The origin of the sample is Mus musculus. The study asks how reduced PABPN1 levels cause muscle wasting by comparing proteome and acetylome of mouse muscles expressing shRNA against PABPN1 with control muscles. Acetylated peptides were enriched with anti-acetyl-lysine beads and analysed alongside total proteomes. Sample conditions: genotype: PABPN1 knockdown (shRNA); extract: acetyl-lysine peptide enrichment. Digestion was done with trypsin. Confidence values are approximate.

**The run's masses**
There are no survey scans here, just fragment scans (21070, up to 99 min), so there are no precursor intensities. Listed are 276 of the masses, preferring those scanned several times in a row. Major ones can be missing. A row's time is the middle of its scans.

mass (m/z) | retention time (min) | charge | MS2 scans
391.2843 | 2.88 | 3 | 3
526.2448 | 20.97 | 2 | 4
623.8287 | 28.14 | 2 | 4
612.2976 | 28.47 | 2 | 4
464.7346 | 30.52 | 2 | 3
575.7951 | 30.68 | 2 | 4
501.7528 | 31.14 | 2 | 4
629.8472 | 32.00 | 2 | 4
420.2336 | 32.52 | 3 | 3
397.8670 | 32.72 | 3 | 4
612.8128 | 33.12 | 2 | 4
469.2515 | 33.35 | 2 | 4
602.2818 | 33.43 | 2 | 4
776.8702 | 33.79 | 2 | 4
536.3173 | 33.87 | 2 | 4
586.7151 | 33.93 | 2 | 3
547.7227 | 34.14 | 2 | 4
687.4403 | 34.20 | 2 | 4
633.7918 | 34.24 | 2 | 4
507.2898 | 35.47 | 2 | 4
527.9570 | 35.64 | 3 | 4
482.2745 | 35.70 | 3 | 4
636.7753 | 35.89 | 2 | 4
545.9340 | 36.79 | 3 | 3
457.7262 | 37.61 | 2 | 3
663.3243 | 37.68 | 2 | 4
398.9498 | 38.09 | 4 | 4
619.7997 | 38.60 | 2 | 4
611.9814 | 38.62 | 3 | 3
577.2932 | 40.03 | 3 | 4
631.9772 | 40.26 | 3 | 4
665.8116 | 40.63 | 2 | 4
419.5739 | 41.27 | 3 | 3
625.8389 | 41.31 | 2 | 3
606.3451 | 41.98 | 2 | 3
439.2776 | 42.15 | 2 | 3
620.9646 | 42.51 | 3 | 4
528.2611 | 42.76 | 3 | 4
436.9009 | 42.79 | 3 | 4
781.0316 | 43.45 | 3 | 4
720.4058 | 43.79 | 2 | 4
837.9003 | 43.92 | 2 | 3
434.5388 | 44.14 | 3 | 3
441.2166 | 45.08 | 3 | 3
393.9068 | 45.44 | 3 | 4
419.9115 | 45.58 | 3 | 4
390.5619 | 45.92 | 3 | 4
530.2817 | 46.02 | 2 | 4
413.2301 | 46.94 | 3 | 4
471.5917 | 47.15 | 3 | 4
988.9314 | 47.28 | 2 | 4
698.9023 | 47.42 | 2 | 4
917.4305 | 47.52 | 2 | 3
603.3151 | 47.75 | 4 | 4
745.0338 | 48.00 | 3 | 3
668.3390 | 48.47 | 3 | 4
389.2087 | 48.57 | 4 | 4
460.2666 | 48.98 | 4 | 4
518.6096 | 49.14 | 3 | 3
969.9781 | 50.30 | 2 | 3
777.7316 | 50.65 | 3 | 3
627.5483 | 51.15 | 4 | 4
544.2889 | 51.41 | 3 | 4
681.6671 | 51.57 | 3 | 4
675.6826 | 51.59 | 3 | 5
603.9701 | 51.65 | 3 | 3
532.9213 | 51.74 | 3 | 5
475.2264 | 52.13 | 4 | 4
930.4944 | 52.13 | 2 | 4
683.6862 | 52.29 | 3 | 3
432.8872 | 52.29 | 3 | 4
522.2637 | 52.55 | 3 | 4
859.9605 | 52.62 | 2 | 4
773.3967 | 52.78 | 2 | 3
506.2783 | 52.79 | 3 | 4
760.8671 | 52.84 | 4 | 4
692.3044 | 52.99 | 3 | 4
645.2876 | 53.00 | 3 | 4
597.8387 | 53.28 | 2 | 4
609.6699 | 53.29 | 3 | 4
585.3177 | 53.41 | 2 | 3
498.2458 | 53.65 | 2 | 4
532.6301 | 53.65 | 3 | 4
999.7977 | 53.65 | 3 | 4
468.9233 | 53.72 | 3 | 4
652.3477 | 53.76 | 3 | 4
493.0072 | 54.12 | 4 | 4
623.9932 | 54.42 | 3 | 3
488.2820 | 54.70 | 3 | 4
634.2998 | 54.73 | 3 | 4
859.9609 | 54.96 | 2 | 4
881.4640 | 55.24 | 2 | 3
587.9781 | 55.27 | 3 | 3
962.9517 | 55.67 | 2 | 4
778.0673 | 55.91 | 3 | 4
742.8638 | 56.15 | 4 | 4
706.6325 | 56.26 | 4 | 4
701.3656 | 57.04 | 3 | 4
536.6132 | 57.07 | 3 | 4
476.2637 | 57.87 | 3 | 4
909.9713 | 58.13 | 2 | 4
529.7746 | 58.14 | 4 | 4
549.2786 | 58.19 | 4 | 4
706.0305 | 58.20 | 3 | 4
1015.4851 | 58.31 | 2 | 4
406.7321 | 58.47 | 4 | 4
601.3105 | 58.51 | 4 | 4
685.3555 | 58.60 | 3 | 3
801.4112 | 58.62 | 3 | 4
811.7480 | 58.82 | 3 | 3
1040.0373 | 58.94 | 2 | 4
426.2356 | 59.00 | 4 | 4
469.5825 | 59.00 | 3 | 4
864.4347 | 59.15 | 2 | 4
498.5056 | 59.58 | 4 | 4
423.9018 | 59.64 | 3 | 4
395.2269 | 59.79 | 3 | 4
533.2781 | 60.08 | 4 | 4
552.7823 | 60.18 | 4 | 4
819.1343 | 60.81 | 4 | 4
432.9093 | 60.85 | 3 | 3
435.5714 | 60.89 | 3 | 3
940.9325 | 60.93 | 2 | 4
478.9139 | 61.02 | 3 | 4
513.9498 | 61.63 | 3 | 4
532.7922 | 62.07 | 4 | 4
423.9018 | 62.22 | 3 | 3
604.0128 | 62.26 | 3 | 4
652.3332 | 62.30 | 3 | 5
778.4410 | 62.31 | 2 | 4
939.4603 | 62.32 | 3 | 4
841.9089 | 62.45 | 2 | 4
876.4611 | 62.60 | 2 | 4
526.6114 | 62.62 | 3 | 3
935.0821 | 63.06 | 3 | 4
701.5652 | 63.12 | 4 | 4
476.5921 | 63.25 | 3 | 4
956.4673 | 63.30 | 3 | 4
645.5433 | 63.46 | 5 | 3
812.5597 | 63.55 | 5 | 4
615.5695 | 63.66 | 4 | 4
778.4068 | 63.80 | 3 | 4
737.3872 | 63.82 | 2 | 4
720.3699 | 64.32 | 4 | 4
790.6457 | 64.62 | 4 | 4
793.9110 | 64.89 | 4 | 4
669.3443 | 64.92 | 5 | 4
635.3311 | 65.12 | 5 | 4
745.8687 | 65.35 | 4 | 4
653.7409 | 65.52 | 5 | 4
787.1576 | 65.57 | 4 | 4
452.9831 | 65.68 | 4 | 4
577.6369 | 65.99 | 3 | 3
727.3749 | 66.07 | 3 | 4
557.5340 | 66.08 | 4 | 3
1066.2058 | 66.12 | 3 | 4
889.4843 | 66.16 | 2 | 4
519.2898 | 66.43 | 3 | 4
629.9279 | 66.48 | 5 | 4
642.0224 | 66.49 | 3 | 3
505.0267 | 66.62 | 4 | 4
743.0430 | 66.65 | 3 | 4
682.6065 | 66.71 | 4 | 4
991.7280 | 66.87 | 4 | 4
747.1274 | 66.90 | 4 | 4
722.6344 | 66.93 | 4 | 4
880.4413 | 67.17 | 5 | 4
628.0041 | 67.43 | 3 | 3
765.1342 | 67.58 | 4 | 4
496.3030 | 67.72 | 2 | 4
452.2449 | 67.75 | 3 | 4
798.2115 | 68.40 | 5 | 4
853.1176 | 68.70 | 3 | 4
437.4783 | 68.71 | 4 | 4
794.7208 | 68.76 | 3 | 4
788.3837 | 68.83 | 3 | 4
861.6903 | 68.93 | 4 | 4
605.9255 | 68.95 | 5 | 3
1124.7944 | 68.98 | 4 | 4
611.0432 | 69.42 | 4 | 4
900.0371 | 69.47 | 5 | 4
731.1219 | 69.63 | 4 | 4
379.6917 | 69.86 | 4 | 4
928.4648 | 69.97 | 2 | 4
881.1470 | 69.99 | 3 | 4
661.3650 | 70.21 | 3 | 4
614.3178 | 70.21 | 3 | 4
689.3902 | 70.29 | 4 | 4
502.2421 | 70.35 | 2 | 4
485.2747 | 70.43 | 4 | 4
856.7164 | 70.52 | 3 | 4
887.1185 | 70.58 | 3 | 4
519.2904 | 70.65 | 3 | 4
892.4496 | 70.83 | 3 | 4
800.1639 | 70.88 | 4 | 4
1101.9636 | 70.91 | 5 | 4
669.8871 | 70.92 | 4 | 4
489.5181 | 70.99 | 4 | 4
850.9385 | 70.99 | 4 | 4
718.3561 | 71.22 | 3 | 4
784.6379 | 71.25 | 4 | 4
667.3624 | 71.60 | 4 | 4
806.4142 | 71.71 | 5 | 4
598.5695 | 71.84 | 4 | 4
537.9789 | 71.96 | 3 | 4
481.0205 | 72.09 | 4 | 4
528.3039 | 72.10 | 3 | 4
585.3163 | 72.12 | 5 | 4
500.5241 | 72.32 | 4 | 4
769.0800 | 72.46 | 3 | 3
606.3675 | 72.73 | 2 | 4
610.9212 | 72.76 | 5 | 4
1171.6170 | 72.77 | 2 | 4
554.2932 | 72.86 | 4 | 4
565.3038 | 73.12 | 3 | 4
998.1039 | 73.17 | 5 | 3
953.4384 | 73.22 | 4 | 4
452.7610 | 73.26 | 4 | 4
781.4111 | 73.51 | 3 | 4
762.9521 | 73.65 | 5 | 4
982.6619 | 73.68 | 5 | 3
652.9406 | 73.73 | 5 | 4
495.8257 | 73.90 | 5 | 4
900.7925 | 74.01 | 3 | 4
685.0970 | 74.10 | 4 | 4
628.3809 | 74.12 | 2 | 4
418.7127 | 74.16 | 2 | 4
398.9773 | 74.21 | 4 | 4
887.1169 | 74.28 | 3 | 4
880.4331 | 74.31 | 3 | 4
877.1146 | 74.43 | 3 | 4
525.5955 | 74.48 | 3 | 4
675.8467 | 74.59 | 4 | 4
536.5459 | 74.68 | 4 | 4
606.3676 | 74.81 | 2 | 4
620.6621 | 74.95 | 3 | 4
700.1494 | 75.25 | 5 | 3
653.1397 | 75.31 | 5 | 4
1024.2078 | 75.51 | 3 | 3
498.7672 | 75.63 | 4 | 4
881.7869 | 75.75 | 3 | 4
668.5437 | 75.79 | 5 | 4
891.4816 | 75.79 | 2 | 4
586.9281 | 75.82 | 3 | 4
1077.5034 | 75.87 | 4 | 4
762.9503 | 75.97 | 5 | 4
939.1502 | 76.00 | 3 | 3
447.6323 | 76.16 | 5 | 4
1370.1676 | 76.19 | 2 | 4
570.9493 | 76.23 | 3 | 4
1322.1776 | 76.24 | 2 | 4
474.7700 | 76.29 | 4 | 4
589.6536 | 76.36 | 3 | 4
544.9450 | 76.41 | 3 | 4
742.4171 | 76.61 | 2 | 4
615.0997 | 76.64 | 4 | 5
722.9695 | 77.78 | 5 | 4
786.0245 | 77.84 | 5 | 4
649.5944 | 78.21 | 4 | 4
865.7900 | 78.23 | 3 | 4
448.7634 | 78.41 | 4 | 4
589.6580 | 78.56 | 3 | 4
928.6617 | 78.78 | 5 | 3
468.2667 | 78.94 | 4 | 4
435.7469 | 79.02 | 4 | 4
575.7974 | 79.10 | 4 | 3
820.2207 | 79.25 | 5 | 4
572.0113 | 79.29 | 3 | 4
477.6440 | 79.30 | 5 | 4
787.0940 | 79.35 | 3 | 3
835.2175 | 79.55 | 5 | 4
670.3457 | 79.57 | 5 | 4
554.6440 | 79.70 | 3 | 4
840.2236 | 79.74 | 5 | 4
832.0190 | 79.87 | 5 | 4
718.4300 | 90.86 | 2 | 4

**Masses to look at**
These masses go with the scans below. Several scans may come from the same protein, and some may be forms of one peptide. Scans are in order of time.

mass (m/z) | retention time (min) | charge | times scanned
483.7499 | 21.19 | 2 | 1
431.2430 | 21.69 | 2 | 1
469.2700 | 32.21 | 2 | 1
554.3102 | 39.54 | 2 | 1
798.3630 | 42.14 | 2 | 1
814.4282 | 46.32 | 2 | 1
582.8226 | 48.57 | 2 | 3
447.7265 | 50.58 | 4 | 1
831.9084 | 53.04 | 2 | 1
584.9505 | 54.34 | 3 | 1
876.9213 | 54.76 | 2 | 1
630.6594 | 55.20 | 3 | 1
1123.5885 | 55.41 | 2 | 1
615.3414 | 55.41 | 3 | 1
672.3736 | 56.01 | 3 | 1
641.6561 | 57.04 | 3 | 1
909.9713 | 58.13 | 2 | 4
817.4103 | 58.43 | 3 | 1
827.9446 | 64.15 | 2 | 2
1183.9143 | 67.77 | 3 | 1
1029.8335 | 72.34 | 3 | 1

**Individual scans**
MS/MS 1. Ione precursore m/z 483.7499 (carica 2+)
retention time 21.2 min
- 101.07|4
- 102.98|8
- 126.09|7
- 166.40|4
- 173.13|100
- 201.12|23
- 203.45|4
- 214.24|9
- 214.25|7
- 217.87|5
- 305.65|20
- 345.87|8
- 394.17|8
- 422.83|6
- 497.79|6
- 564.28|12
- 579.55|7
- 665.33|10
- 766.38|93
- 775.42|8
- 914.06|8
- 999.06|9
Best hit: TVTTK(+42.01)C(+57.02)SK, 95%
Source protein: Titin (Ttn, A2ASS6)
What each peak is: 394.17 is y3+, 564.28 is y4+, 665.33 is y5+, 766.38 is y6+, 201.12 is b2+, 173.13 is a2+, 126.09 is immonium K(ac)-NH3

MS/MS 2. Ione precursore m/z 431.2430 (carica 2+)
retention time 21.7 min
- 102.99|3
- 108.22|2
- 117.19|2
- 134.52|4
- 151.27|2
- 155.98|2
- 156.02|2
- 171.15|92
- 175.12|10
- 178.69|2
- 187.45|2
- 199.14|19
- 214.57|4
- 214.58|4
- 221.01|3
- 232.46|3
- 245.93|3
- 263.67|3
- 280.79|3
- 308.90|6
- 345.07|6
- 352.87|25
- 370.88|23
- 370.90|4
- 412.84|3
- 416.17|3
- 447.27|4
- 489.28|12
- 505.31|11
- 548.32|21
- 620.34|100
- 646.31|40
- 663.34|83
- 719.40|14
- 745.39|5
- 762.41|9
Best hit: VVDTTK(+43.01)R, 90%
Source protein: Titin (Ttn, A2ASS6)
What each peak is: 175.12 is y1+, 447.27 is y3+, 548.32 is y4+, 663.34 is y5+, 762.41 is y6+, 199.14 is b2+, 646.31 is y5-NH3+, 745.39 is y6-NH3+, 171.15 is a2+

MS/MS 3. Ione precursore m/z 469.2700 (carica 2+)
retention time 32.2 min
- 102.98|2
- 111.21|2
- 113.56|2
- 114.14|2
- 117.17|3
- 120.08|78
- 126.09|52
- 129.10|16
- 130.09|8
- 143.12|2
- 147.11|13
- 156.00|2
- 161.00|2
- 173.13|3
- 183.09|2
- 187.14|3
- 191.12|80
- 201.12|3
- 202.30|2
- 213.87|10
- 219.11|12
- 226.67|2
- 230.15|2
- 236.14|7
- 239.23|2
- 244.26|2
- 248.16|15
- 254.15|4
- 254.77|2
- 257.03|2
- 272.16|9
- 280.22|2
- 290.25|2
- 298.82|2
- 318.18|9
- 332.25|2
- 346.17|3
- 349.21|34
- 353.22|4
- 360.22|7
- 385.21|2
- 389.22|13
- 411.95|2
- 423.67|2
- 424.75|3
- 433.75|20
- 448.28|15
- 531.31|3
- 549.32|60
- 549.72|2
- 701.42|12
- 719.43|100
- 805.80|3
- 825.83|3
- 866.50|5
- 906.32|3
Best hit: AFK(+42.01)TVTTK, 99%
Source protein: Titin (Ttn, A2ASS6)
What each peak is: 147.11 is y1+, 248.16 is y2+, 349.21 is y3+, 448.28 is y4+, 549.32 is y5+, 719.43 is y6+, 360.22 is y6++, 866.50 is y7+, 433.75 is y7++, 219.11 is b2+, 389.22 is b3+, 129.10 is y1-H2O+, 130.09 is y1-NH3+, 230.15 is y2-H2O+, 531.31 is y5-H2O+, 701.42 is y6-H2O+, 424.75 is y7-H2O++, 191.12 is a2+, 173.13 is internal-TV-CO, 201.12 is internal-TV, 254.15 is internal-K(+42.01)T-H2O, 272.16 is internal-K(+42.01)T, 318.18 is internal-FK(+42.01), 120.08 is immonium F, 126.09 is immonium K(ac)-NH3, 143.12 is immonium K(ac)

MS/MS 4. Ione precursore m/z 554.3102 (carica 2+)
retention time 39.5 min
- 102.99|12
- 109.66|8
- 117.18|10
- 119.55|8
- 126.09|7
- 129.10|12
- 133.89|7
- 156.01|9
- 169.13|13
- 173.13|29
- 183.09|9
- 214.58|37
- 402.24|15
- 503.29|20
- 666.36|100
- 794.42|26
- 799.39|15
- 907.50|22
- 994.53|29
Best hit: ISLQYTGK(+42.01)R, 99%
Source protein: Titin (Ttn, A2ASS6)
What each peak is: 402.24 is y3+, 503.29 is y4+, 666.36 is y5+, 794.42 is y6+, 907.50 is y7+, 994.53 is y8+, 173.13 is a2+, 126.09 is immonium K(ac)-NH3

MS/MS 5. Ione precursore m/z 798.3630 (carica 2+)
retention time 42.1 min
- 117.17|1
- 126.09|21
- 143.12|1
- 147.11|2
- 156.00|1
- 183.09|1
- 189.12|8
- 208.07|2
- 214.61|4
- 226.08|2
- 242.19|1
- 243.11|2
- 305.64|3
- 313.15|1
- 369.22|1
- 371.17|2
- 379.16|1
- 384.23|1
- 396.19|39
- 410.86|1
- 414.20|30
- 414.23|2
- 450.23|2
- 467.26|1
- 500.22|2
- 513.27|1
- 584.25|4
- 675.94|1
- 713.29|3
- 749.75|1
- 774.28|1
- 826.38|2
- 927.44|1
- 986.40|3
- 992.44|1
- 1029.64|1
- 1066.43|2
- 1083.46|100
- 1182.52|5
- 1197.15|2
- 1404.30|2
Best hit: ENK(+42.01)VPC(+57.02)LEC(+57.02)NYK, 99%
Source protein: Titin (Ttn, A2ASS6)
What each peak is: 147.11 is y1+, 584.25 is y4+, 713.29 is y5+, 826.38 is y6+, 986.40 is y7+, 1083.46 is y8+, 1182.52 is y9+, 414.20 is b3+, 513.27 is b4+, 1066.43 is y8-NH3+, 226.08 is b2-H2O+, 396.19 is b3-H2O+, 371.17 is internal-PC(+57.02)L, 384.23 is internal-NK(+42.01)V, 500.22 is internal-PC(+57.02)LE, 126.09 is immonium K(ac)-NH3, 143.12 is immonium K(ac)

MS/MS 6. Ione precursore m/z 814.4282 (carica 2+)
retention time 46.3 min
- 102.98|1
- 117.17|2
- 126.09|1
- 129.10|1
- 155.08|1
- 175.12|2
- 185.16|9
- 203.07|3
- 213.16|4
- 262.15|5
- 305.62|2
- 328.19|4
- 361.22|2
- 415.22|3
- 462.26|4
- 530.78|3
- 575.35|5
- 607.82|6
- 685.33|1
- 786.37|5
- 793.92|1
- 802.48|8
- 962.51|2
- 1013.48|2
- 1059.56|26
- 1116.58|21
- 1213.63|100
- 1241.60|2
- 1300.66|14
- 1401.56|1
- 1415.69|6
Best hit: VLDSPGPC(+57.02)GK(+42.01)LTVSR, 99%
Source protein: Titin (Ttn, A2ASS6)
What each peak is: 175.12 is y1+, 262.15 is y2+, 361.22 is y3+, 462.26 is y4+, 575.35 is y5+, 802.48 is y7+, 962.51 is y8+, 1059.56 is y9+, 1116.58 is y10+, 1213.63 is y11+, 1300.66 is y12+, 1415.69 is y13+, 213.16 is b2+, 328.19 is b3+, 415.22 is b4+, 185.16 is a2+, 155.08 is internal-PG, 203.07 is internal-DS, 126.09 is immonium K(ac)-NH3

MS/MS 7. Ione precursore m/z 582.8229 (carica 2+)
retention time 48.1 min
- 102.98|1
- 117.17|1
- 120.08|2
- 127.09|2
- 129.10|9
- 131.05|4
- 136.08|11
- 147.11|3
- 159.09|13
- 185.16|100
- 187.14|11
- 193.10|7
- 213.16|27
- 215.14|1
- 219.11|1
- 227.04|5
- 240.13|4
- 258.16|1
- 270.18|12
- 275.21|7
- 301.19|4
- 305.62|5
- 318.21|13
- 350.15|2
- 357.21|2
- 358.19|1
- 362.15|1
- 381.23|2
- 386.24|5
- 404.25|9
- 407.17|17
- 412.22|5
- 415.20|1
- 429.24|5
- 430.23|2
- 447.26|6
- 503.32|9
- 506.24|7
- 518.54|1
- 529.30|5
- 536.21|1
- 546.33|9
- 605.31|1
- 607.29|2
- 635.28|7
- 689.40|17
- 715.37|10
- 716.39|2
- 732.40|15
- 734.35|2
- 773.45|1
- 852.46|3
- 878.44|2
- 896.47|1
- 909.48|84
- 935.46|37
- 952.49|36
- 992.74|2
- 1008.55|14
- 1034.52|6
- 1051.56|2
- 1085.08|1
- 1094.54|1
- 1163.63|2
Best hit: IVGYWVEK(+43.01)K, 90%
Source protein: Titin (Ttn, A2ASS6)
What each peak is: 147.11 is y1+, 318.21 is y2+, 447.26 is y3+, 546.33 is y4+, 732.40 is y5+, 952.49 is y7+, 1051.56 is y8+, 213.16 is b2+, 270.18 is b3+, 129.10 is y1-H2O+, 301.19 is y2-NH3+, 429.24 is y3-H2O+, 430.23 is y3-NH3+, 529.30 is y4-NH3+, 715.37 is y5-NH3+, 358.19 is y5-NH3++, 878.44 is y6-NH3+, 935.46 is y7-NH3+, 1034.52 is y8-NH3+, 185.16 is a2+, 350.15 is internal-YW, 407.17 is internal-GYW, 415.20 is internal-WVE, 506.24 is internal-VGYW, 136.08 is immonium Y, 159.09 is immonium W

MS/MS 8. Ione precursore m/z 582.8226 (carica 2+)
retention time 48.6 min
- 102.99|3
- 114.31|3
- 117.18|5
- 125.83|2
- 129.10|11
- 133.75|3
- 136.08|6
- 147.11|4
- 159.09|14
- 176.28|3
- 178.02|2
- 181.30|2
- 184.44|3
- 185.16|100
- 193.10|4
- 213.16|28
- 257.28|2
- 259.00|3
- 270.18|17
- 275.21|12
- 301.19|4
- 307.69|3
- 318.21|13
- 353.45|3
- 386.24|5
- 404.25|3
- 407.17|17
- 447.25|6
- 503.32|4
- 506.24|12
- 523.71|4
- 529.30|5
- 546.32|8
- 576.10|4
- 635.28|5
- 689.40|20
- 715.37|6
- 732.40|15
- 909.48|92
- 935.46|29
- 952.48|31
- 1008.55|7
Same precursor as scan 7 and at about the same time. Recurring here: that scan's b2+, b3+, y1+, y2+, y3+, y4+, y5+ and y7+.
Best hit: IVGYWVEK(+43.01)K, 90%
Source protein: Titin (Ttn, A2ASS6)
What each peak is: 147.11 is y1+, 318.21 is y2+, 447.25 is y3+, 546.32 is y4+, 732.40 is y5+, 952.48 is y7+, 213.16 is b2+, 270.18 is b3+, 129.10 is y1-H2O+, 301.19 is y2-NH3+, 529.30 is y4-NH3+, 715.37 is y5-NH3+, 935.46 is y7-NH3+, 185.16 is a2+, 407.17 is internal-GYW, 506.24 is internal-VGYW, 136.08 is immonium Y, 159.09 is immonium W

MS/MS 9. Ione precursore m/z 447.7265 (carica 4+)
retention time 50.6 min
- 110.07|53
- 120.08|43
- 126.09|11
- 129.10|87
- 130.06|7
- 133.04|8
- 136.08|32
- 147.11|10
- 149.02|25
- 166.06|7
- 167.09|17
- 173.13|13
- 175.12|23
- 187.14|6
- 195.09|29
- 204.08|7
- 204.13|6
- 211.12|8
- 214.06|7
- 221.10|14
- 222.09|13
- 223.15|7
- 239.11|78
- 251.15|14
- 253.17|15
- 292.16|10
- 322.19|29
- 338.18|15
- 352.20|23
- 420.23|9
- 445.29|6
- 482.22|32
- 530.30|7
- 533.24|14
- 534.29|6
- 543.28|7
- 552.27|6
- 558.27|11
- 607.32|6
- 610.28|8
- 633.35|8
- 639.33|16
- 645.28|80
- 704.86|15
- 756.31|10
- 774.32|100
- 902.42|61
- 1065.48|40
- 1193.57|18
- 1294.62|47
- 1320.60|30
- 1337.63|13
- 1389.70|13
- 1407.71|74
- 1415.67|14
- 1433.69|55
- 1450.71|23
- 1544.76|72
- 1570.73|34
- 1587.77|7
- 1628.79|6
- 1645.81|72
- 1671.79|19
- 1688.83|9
Best hit: VTHLTK(+43.01)YKEYC(+57.02)FR, 80%
Source protein: Titin (Ttn, A2ASS6), if the peptide is right
What each peak is: 175.12 is y1+, 322.19 is y2+, 482.22 is y3+, 645.28 is y4+, 774.32 is y5+, 902.42 is y6+, 1065.48 is y7+, 533.24 is y7++, 1337.63 is y9+, 1450.71 is y10+, 1587.77 is y11+, 1688.83 is y12+, 338.18 is b3+, 756.31 is y5-H2O+, 610.28 is y8-NH3++, 1320.60 is y9-NH3+, 1433.69 is y10-NH3+, 1570.73 is y11-NH3+, 1671.79 is y12-NH3+, 173.13 is a2+, 211.12 is internal-TH-CO, 221.10 is internal-TH-H2O, 223.15 is internal-HL-CO, 239.11 is internal-TH, 251.15 is internal-HL, 292.16 is internal-YK, 352.20 is internal-THL, 110.07 is immonium H, 120.08 is immonium F, 133.04 is immonium C(cam), 136.08 is immonium Y

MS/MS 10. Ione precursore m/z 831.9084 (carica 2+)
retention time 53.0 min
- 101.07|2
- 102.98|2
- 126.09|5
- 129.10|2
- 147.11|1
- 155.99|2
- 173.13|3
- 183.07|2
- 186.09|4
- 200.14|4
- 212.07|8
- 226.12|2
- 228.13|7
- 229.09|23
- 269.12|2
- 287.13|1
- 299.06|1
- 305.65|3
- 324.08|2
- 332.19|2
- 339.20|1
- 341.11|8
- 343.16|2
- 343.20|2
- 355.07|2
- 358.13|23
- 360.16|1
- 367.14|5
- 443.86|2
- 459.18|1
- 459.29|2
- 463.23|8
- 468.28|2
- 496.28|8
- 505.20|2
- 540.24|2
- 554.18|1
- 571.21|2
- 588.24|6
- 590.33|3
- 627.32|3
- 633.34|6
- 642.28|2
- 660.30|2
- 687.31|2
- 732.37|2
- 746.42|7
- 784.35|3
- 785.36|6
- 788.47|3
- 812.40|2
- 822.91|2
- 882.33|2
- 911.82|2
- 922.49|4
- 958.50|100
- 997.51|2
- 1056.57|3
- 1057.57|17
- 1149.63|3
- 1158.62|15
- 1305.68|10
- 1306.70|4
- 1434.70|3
Best hit: NNEFTVPDLK(+42.01)MGQK, 99%
Source protein: Titin (Ttn, A2ASS6)
What each peak is: 147.11 is y1+, 332.19 is y3+, 463.23 is y4+, 633.34 is y5+, 746.42 is y6+, 958.50 is y8+, 1057.57 is y9+, 1158.62 is y10+, 1305.68 is y11+, 229.09 is b2+, 358.13 is b3+, 505.20 is b4+, 129.10 is y1-H2O+, 212.07 is b2-NH3+, 341.11 is b3-NH3+, 588.24 is b5-H2O+, 687.31 is b6-H2O+, 784.35 is b7-H2O+, 822.91 is precursor-H2O++, 186.09 is internal-GQ, 496.28 is internal-PDLK(+42.01), 627.32 is internal-PDLK(+42.01)M, 101.07 is immonium Q, 126.09 is immonium K(ac)-NH3

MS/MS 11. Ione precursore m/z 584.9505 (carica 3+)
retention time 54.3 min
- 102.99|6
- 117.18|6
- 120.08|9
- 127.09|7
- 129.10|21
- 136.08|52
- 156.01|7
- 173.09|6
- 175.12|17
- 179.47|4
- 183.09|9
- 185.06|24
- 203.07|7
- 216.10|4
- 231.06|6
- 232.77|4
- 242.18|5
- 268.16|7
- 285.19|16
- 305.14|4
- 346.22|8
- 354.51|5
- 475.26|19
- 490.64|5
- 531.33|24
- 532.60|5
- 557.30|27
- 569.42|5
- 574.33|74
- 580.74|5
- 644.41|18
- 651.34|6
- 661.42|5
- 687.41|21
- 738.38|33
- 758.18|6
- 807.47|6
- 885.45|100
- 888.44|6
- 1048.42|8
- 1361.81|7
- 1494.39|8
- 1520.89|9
Best hit: DDGGTEITNYIVEK(+43.01)R, 40%
Source protein: Titin (Ttn, A2ASS6), if the peptide is right
What each peak is: 175.12 is y1+, 346.22 is y2+, 475.26 is y3+, 574.33 is y4+, 687.41 is y5+, 231.06 is b2+, 557.30 is y4-NH3+, 1048.42 is b10-H2O+, 203.07 is a2+, 216.10 is internal-GGT, 136.08 is immonium Y

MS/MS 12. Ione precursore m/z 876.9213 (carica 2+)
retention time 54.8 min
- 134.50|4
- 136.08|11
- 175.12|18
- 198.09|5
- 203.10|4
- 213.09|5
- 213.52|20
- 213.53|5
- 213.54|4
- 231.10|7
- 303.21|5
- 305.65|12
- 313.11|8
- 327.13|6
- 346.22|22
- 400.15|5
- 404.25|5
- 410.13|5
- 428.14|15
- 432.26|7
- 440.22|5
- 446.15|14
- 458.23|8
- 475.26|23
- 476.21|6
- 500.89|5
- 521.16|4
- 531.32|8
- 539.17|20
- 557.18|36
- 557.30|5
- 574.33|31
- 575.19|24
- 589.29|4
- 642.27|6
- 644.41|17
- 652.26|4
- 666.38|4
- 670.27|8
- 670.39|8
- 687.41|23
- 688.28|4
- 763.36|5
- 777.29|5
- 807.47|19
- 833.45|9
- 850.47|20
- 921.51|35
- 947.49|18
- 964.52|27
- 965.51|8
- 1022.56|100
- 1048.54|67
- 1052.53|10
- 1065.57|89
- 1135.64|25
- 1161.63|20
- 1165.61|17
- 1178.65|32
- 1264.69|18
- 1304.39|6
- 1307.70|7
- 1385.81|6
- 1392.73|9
Best hit: DDGGTEITNYIVEK(+43.01)R, 90%
Source protein: Titin (Ttn, A2ASS6)
What each peak is: 175.12 is y1+, 346.22 is y2+, 475.26 is y3+, 574.33 is y4+, 687.41 is y5+, 850.47 is y6+, 964.52 is y7+, 1065.57 is y8+, 1178.65 is y9+, 1307.70 is y10+, 446.15 is b5+, 575.19 is b6+, 688.28 is b7+, 458.23 is y3-NH3+, 557.30 is y4-NH3+, 670.39 is y5-NH3+, 833.45 is y6-NH3+, 947.49 is y7-NH3+, 1048.54 is y8-NH3+, 1161.63 is y9-NH3+, 428.14 is b5-H2O+, 557.18 is b6-H2O+, 670.27 is b7-H2O+, 203.10 is internal-TE-CO, 213.09 is internal-TE-H2O, 231.10 is internal-TE, 136.08 is immonium Y

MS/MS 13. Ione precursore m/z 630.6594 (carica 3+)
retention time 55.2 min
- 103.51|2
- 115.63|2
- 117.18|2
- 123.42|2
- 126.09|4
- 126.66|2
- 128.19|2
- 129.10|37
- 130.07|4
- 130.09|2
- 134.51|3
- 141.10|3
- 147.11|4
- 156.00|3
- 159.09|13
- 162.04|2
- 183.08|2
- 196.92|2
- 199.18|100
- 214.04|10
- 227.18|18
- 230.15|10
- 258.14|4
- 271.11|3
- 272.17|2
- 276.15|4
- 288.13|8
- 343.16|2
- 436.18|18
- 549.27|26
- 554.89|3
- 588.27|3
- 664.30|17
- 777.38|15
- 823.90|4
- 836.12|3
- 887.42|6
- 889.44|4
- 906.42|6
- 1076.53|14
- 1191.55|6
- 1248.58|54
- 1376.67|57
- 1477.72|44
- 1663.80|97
Best hit: IIWTKGDK(+42.01)ELDLC(+57.02)EK, 99%
Source protein: Titin (Ttn, A2ASS6)
What each peak is: 147.11 is y1+, 276.15 is y2+, 436.18 is y3+, 549.27 is y4+, 664.30 is y5+, 777.38 is y6+, 906.42 is y7+, 1076.53 is y8+, 1191.55 is y9+, 1248.58 is y10+, 1376.67 is y11+, 1477.72 is y12+, 1663.80 is y13+, 227.18 is b2+, 129.10 is y1-H2O+, 130.09 is y1-NH3+, 258.14 is y2-H2O+, 199.18 is a2+, 230.15 is internal-TK, 288.13 is internal-WT, 343.16 is internal-GDK(+42.01), 126.09 is immonium K(ac)-NH3, 159.09 is immonium W

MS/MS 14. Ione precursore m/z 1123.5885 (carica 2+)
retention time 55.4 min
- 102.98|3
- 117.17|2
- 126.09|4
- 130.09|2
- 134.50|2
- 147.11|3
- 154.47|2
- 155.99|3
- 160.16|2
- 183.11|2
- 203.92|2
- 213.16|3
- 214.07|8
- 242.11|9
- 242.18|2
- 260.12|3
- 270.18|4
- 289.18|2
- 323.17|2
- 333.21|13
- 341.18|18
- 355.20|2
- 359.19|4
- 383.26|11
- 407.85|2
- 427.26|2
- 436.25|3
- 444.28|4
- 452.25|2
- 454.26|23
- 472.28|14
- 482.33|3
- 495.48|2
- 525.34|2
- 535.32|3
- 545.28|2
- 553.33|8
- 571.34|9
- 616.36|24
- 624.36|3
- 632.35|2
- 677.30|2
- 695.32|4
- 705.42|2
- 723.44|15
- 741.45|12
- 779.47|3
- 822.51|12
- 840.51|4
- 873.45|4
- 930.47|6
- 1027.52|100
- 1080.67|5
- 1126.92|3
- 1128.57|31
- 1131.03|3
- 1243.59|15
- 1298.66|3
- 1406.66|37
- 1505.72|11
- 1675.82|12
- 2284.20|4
Best hit: SATVLVK(+42.01)VYDTPGPC(+57.02)PSVSVK, 99%
Source protein: Titin (Ttn, A2ASS6)
What each peak is: 147.11 is y1+, 333.21 is y3+, 616.36 is y6+, 873.45 is y8+, 930.47 is y9+, 1027.52 is y10+, 1128.57 is y11+, 1243.59 is y12+, 1406.66 is y13+, 1505.72 is y14+, 1675.82 is y15+, 260.12 is b3+, 359.19 is b4+, 472.28 is b5+, 571.34 is b6+, 741.45 is b7+, 840.51 is b8+, 130.09 is y1-NH3+, 695.32 is y13-NH3++, 242.11 is b3-H2O+, 341.18 is b4-H2O+, 454.26 is b5-H2O+, 553.33 is b6-H2O+, 723.44 is b7-H2O+, 822.51 is b8-H2O+, 444.28 is a5+, 213.16 is internal-VL, 242.18 is internal-VK(+42.01)-CO, 270.18 is internal-VK(+42.01), 383.26 is internal-LVK(+42.01), 482.33 is internal-VLVK(+42.01), 126.09 is immonium K(ac)-NH3

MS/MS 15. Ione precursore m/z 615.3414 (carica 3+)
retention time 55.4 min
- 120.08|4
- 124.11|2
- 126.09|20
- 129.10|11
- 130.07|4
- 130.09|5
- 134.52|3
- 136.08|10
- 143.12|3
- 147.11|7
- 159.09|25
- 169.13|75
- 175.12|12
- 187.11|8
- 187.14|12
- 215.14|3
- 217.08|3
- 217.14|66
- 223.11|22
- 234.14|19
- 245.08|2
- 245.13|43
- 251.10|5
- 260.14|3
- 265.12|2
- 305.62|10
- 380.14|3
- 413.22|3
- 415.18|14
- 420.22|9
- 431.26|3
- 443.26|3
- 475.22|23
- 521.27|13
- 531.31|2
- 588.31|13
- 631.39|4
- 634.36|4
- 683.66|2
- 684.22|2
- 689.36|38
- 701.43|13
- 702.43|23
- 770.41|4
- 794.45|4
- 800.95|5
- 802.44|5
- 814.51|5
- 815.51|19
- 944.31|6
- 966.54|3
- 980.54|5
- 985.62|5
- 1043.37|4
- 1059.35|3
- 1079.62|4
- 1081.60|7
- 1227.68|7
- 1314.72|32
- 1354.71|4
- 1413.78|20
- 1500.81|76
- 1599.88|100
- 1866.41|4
Best hit: LMVSVSGRPSPVITWSK, 98%
Source protein: Titin (Ttn, A2ASS6)
What each peak is: 147.11 is y1+, 234.14 is y2+, 420.22 is y3+, 521.27 is y4+, 634.36 is y5+, 1227.68 is y11+, 1314.72 is y12+, 1413.78 is y13+, 1500.81 is y14+, 1599.88 is y15+, 245.13 is b2+, 129.10 is y1-H2O+, 130.09 is y1-NH3+, 413.22 is b4-H2O+, 217.14 is a2+, 187.11 is internal-VS, 187.14 is internal-IT-CO, 215.14 is internal-IT, 159.09 is immonium W

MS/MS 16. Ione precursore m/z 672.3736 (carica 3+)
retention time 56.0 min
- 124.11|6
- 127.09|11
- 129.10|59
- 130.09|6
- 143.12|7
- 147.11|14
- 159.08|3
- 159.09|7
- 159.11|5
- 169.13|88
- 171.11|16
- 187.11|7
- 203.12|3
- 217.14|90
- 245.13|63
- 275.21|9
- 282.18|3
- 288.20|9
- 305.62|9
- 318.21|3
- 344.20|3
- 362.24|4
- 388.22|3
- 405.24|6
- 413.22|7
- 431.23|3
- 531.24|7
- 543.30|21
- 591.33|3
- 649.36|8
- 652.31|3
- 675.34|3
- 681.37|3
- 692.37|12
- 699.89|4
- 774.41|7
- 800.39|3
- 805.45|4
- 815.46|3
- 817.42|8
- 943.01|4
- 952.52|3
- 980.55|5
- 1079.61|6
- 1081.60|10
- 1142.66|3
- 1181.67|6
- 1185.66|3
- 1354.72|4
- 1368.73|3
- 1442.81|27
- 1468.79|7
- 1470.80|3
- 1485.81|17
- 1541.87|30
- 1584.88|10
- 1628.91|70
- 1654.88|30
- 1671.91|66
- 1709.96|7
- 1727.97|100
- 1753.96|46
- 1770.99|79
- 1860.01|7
Relative to scan 15, the neutral mass is about 171.10 Da heavier. Recurring here: scan 15's b2+ and y1+. Moved by the same mass: that scan's y2+ to 405.24 (y3+ here), y3+ to 591.33 (y4+ here), y4+ to 692.37 (y5+ here), y5+ to 805.45 (y6+ here), y12+ to 1485.81 (y13+ here).
Best hit: LMVSVSGRPSPVITWSK(+43.01)K, 60%
Source protein: Titin (Ttn, A2ASS6), if the peptide is right
What each peak is: 147.11 is y1+, 318.21 is y2+, 405.24 is y3+, 591.33 is y4+, 692.37 is y5+, 805.45 is y6+, 1185.66 is y10+, 699.89 is y12++, 1485.81 is y13+, 1584.88 is y14+, 1671.91 is y15+, 1770.99 is y16+, 245.13 is b2+, 344.20 is b3+, 431.23 is b4+, 129.10 is y1-H2O+, 130.09 is y1-NH3+, 388.22 is y3-NH3+, 675.34 is y5-NH3+, 1468.79 is y13-NH3+, 1654.88 is y15-NH3+, 1753.96 is y16-NH3+, 943.01 is y17-NH3++, 413.22 is b4-H2O+, 217.14 is a2+, 159.11 is internal-VS-CO, 187.11 is internal-VS, 159.09 is immonium W

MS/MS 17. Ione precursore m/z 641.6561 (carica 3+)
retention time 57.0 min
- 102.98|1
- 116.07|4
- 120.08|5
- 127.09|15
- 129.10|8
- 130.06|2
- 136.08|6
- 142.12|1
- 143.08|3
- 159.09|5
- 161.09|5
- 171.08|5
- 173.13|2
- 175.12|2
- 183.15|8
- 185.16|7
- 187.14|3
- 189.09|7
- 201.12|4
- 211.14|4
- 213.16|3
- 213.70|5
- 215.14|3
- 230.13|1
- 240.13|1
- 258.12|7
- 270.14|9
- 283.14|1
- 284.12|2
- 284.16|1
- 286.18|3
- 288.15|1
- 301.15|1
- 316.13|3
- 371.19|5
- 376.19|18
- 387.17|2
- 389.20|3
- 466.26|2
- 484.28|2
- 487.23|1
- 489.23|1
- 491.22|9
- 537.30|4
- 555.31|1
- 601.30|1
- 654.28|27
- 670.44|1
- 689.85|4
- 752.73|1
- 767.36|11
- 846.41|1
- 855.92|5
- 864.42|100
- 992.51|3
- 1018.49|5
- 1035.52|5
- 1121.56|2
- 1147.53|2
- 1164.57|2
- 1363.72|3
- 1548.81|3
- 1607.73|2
Best hit: STVTLAWEK(+42.01)PLYDGGSR selected as M+1, 99%
Source protein: Titin (Ttn, A2ASS6)
What each peak is: 175.12 is y1+, 376.19 is y4+, 491.22 is y5+, 654.28 is y6+, 767.36 is y7+, 864.42 is y8+, 189.09 is b2+, 288.15 is b3+, 389.20 is b4+, 846.41 is y8-H2O+, 171.08 is b2-H2O+, 270.14 is b3-H2O+, 371.19 is b4-H2O+, 484.28 is b5-H2O+, 555.31 is b6-H2O+, 161.09 is a2+, 173.13 is internal-TV-CO, 183.15 is internal-PL-CO, 187.14 is internal-TL-CO, 201.12 is internal-TV, 211.14 is internal-PL, 215.14 is internal-TL, 230.13 is internal-AW-CO, 258.12 is internal-AW, 286.18 is internal-TLA, 316.13 is internal-WE, 387.17 is internal-AWE, 489.23 is internal-PLYD, 136.08 is immonium Y, 159.09 is immonium W

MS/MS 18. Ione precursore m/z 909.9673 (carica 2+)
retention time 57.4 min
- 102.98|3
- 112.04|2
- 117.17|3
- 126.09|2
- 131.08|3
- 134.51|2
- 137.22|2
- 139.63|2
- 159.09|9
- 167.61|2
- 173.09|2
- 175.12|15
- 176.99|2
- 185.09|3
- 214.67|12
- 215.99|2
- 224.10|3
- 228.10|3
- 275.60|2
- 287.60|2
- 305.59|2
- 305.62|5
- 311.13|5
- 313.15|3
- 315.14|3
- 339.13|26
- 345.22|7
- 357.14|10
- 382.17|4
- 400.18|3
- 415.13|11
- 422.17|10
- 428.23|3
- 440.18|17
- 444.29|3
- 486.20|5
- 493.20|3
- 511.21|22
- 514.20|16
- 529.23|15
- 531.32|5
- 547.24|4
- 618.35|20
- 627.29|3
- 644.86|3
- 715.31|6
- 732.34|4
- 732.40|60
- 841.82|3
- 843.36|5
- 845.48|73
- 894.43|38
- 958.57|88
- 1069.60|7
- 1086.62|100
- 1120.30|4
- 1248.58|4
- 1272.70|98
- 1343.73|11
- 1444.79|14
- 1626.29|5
Best hit: ESGTTAWQLINSSVK(+42.01)R, 99%
Source protein: Titin (Ttn, A2ASS6)
What each peak is: 175.12 is y1+, 345.22 is y2+, 444.29 is y3+, 531.32 is y4+, 618.35 is y5+, 732.40 is y6+, 845.48 is y7+, 958.57 is y8+, 1086.62 is y9+, 1272.70 is y10+, 1343.73 is y11+, 1444.79 is y12+, 547.24 is b6+, 1069.60 is y9-NH3+, 357.14 is b4-H2O+, 529.23 is b6-H2O+, 715.31 is b7-H2O+, 843.36 is b8-H2O+, 173.09 is internal-TA, 315.14 is internal-WQ, 428.23 is internal-WQL, 126.09 is immonium K(ac)-NH3, 159.09 is immonium W

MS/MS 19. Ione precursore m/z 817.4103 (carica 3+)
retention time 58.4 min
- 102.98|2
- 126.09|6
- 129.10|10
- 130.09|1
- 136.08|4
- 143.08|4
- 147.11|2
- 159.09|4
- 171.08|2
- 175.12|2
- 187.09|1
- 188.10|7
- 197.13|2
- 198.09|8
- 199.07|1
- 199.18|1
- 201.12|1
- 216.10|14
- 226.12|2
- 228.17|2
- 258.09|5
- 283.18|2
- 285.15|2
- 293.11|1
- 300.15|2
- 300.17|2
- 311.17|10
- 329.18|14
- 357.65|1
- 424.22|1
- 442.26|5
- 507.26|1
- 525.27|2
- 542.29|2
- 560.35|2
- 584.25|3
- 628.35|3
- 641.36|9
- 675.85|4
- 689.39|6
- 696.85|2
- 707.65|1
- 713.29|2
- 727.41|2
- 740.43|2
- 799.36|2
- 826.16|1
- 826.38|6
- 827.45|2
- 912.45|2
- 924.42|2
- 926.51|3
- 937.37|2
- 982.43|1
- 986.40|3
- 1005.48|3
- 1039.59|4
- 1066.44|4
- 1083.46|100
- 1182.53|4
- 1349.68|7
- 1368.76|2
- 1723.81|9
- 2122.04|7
Best hit: NTILWVK(+42.01)ENKVPC(+57.02)LEC(+57.02)NYK, 50%; or NTILWVKENK(+42.01)VPC(+57.02)LEC(+57.02)NYK, 50%
Source protein: Titin (Ttn, A2ASS6)
What each peak is (top candidate): 147.11 is y1+, 424.22 is y3+, 584.25 is y4+, 713.29 is y5+, 826.38 is y6+, 986.40 is y7+, 1083.46 is y8+, 1182.53 is y9+, 1723.81 is y13+, 2122.04 is y16+, 216.10 is b2+, 329.18 is b3+, 442.26 is b4+, 628.35 is b5+, 727.41 is b6+, 129.10 is y1-H2O+, 130.09 is y1-NH3+, 1066.44 is y8-NH3+, 198.09 is b2-H2O+, 199.07 is b2-NH3+, 311.17 is b3-H2O+, 1005.48 is b16-NH3++, 188.10 is a2+, 197.13 is internal-VP, 228.17 is internal-KV, 258.09 is internal-PC(+57.02), 300.15 is internal-K(+42.01)E, 300.17 is internal-LW, 542.29 is internal-K(+42.01)ENK, 126.09 is immonium K(ac)-NH3, 136.08 is immonium Y, 159.09 is immonium W

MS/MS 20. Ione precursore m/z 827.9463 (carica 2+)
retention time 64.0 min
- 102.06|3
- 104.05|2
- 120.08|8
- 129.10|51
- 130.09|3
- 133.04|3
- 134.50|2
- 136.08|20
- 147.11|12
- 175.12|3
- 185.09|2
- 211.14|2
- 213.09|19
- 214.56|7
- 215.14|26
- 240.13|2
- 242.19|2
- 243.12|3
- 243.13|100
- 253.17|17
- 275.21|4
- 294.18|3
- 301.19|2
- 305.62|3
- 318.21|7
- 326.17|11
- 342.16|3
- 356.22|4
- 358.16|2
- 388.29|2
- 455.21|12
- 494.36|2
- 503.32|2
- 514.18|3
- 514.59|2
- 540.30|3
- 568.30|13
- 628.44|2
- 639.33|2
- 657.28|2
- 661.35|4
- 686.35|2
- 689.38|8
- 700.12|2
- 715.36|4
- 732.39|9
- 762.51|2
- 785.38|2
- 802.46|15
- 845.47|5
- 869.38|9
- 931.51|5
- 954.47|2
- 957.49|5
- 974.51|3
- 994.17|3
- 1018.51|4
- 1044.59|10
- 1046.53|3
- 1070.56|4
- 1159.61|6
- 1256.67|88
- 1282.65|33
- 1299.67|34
Best hit: unknown

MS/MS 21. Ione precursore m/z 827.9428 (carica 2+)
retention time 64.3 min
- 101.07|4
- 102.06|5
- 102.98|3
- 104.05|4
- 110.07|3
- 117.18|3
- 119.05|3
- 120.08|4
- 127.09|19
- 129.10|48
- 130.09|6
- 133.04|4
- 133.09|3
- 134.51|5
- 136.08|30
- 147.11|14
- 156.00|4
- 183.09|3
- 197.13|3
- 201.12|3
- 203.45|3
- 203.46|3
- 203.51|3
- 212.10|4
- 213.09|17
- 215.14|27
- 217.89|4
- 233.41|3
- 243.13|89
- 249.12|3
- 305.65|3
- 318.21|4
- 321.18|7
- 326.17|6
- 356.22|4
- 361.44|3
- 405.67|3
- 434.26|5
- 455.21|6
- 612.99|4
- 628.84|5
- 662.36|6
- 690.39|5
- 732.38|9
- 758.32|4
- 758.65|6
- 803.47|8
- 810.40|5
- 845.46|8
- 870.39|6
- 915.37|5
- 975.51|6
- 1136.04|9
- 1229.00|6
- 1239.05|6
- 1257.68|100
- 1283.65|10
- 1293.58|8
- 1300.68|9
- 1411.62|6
Best hit: LEIPDLELADDLK(+43.01)K, 40%
Source protein: Titin (Ttn, A2ASS6), if the peptide is right
What each peak is: 147.11 is y1+, 318.21 is y2+, 732.38 is y6+, 845.46 is y7+, 243.13 is b2+, 356.22 is b3+, 129.10 is y1-H2O+, 130.09 is y1-NH3+, 215.14 is a2+, 326.17 is internal-IPD, 455.21 is internal-EIPD, 102.06 is immonium E

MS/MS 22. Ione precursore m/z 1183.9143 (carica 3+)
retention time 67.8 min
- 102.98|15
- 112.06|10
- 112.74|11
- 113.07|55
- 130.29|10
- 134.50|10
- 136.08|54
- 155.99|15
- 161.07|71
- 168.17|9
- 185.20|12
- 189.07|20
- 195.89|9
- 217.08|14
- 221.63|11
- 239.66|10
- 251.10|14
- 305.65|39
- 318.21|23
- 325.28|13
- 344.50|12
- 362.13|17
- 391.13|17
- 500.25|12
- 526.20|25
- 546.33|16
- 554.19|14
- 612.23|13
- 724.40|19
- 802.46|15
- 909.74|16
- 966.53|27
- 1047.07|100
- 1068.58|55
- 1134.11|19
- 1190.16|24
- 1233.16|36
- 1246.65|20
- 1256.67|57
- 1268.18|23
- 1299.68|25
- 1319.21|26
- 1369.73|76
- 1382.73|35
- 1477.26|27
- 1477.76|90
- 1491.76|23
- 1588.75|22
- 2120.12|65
Best hit: GMSDYSETTAEIEPVERLEIPDLELADDLK(+43.01)K, 35%
Source protein: Titin (Ttn, A2ASS6), if the peptide is right
What each peak is: 318.21 is y2+, 546.33 is y4+, 1299.68 is y11+, 1068.58 is y18++, 189.07 is b2+, 391.13 is b4+, 554.19 is b5+, 161.07 is a2+, 526.20 is a5+, 724.40 is internal-PVERLE, 136.08 is immonium Y

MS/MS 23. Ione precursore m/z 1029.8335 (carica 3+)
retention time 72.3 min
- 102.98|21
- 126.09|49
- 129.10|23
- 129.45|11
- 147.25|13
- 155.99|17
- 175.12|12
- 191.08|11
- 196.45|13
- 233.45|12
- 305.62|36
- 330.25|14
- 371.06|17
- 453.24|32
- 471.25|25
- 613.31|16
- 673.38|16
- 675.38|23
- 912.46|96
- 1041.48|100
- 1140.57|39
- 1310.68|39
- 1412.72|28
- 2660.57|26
Best hit: ENKVPC(+57.02)LEC(+57.02)NYK(+42.01)VTGLVEGLEYQFR, 90%
Source protein: Titin (Ttn, A2ASS6)
What each peak is: 175.12 is y1+, 613.31 is y4+, 912.46 is y7+, 1140.57 is y9+, 1310.68 is y11+, 471.25 is b4+, 453.24 is b4-H2O+, 126.09 is immonium K(ac)-NH3

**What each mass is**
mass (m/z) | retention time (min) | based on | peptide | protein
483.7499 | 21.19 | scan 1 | TVTTK(+42.01)C(+57.02)SK | Ttn
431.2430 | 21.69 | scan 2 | VVDTTK(+43.01)R | Ttn
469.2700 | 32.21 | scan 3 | AFK(+42.01)TVTTK | Ttn
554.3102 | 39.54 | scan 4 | ISLQYTGK(+42.01)R | Ttn
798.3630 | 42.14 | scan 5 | ENK(+42.01)VPC(+57.02)LEC(+57.02)NYK | Ttn
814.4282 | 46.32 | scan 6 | VLDSPGPC(+57.02)GK(+42.01)LTVSR | Ttn
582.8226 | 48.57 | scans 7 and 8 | IVGYWVEK(+43.01)K | Ttn
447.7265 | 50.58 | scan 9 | VTHLTK(+43.01)YKEYC(+57.02)FR (uncertain) | Ttn, if the peptide is right
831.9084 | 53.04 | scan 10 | NNEFTVPDLK(+42.01)MGQK | Ttn
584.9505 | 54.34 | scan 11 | DDGGTEITNYIVEK(+43.01)R (only a guess) | Ttn, if the peptide is right
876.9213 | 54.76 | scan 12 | DDGGTEITNYIVEK(+43.01)R | Ttn
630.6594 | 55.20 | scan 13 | IIWTKGDK(+42.01)ELDLC(+57.02)EK | Ttn
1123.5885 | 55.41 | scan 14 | SATVLVK(+42.01)VYDTPGPC(+57.02)PSVSVK | Ttn
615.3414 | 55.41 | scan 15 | LMVSVSGRPSPVITWSK | Ttn
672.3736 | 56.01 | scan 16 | LMVSVSGRPSPVITWSK(+43.01)K (uncertain) | Ttn, if the peptide is right
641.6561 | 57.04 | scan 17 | STVTLAWEK(+42.01)PLYDGGSR selected as M+1 | Ttn
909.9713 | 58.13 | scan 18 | ESGTTAWQLINSSVK(+42.01)R | Ttn
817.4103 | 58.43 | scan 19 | NTILWVK(+42.01)ENKVPC(+57.02)LEC(+57.02)NYK (site uncertain) | Ttn
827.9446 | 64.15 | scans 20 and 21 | LEIPDLELADDLK(+43.01)K (only a guess) | Ttn, if the peptide is right
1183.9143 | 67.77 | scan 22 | GMSDYSETTAEIEPVERLEIPDLELADDLK(+43.01)K (only a guess) | Ttn, if the peptide is right
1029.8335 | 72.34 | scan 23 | ENKVPC(+57.02)LEC(+57.02)NYK(+42.01)VTGLVEGLEYQFR | Ttn

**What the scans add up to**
- Scans 1, 2, 3, 4, 5, 6, 7, 8, 10, 12, 13, 14, 15, 17, 18, 19 and 23: 16 peptides of Titin (Ttn, A2ASS6). These scans cover residues 30556-30586, 30661-30669, 30672-30703, 30868-30891, 30926-30940, 31139-31145, 31188-31201, 31255-31271, 31316-31336, 31372-31382 and 31438-31454 of its 35213 residues. Scans 9, 11, 16, 21 and 22 may belong here too.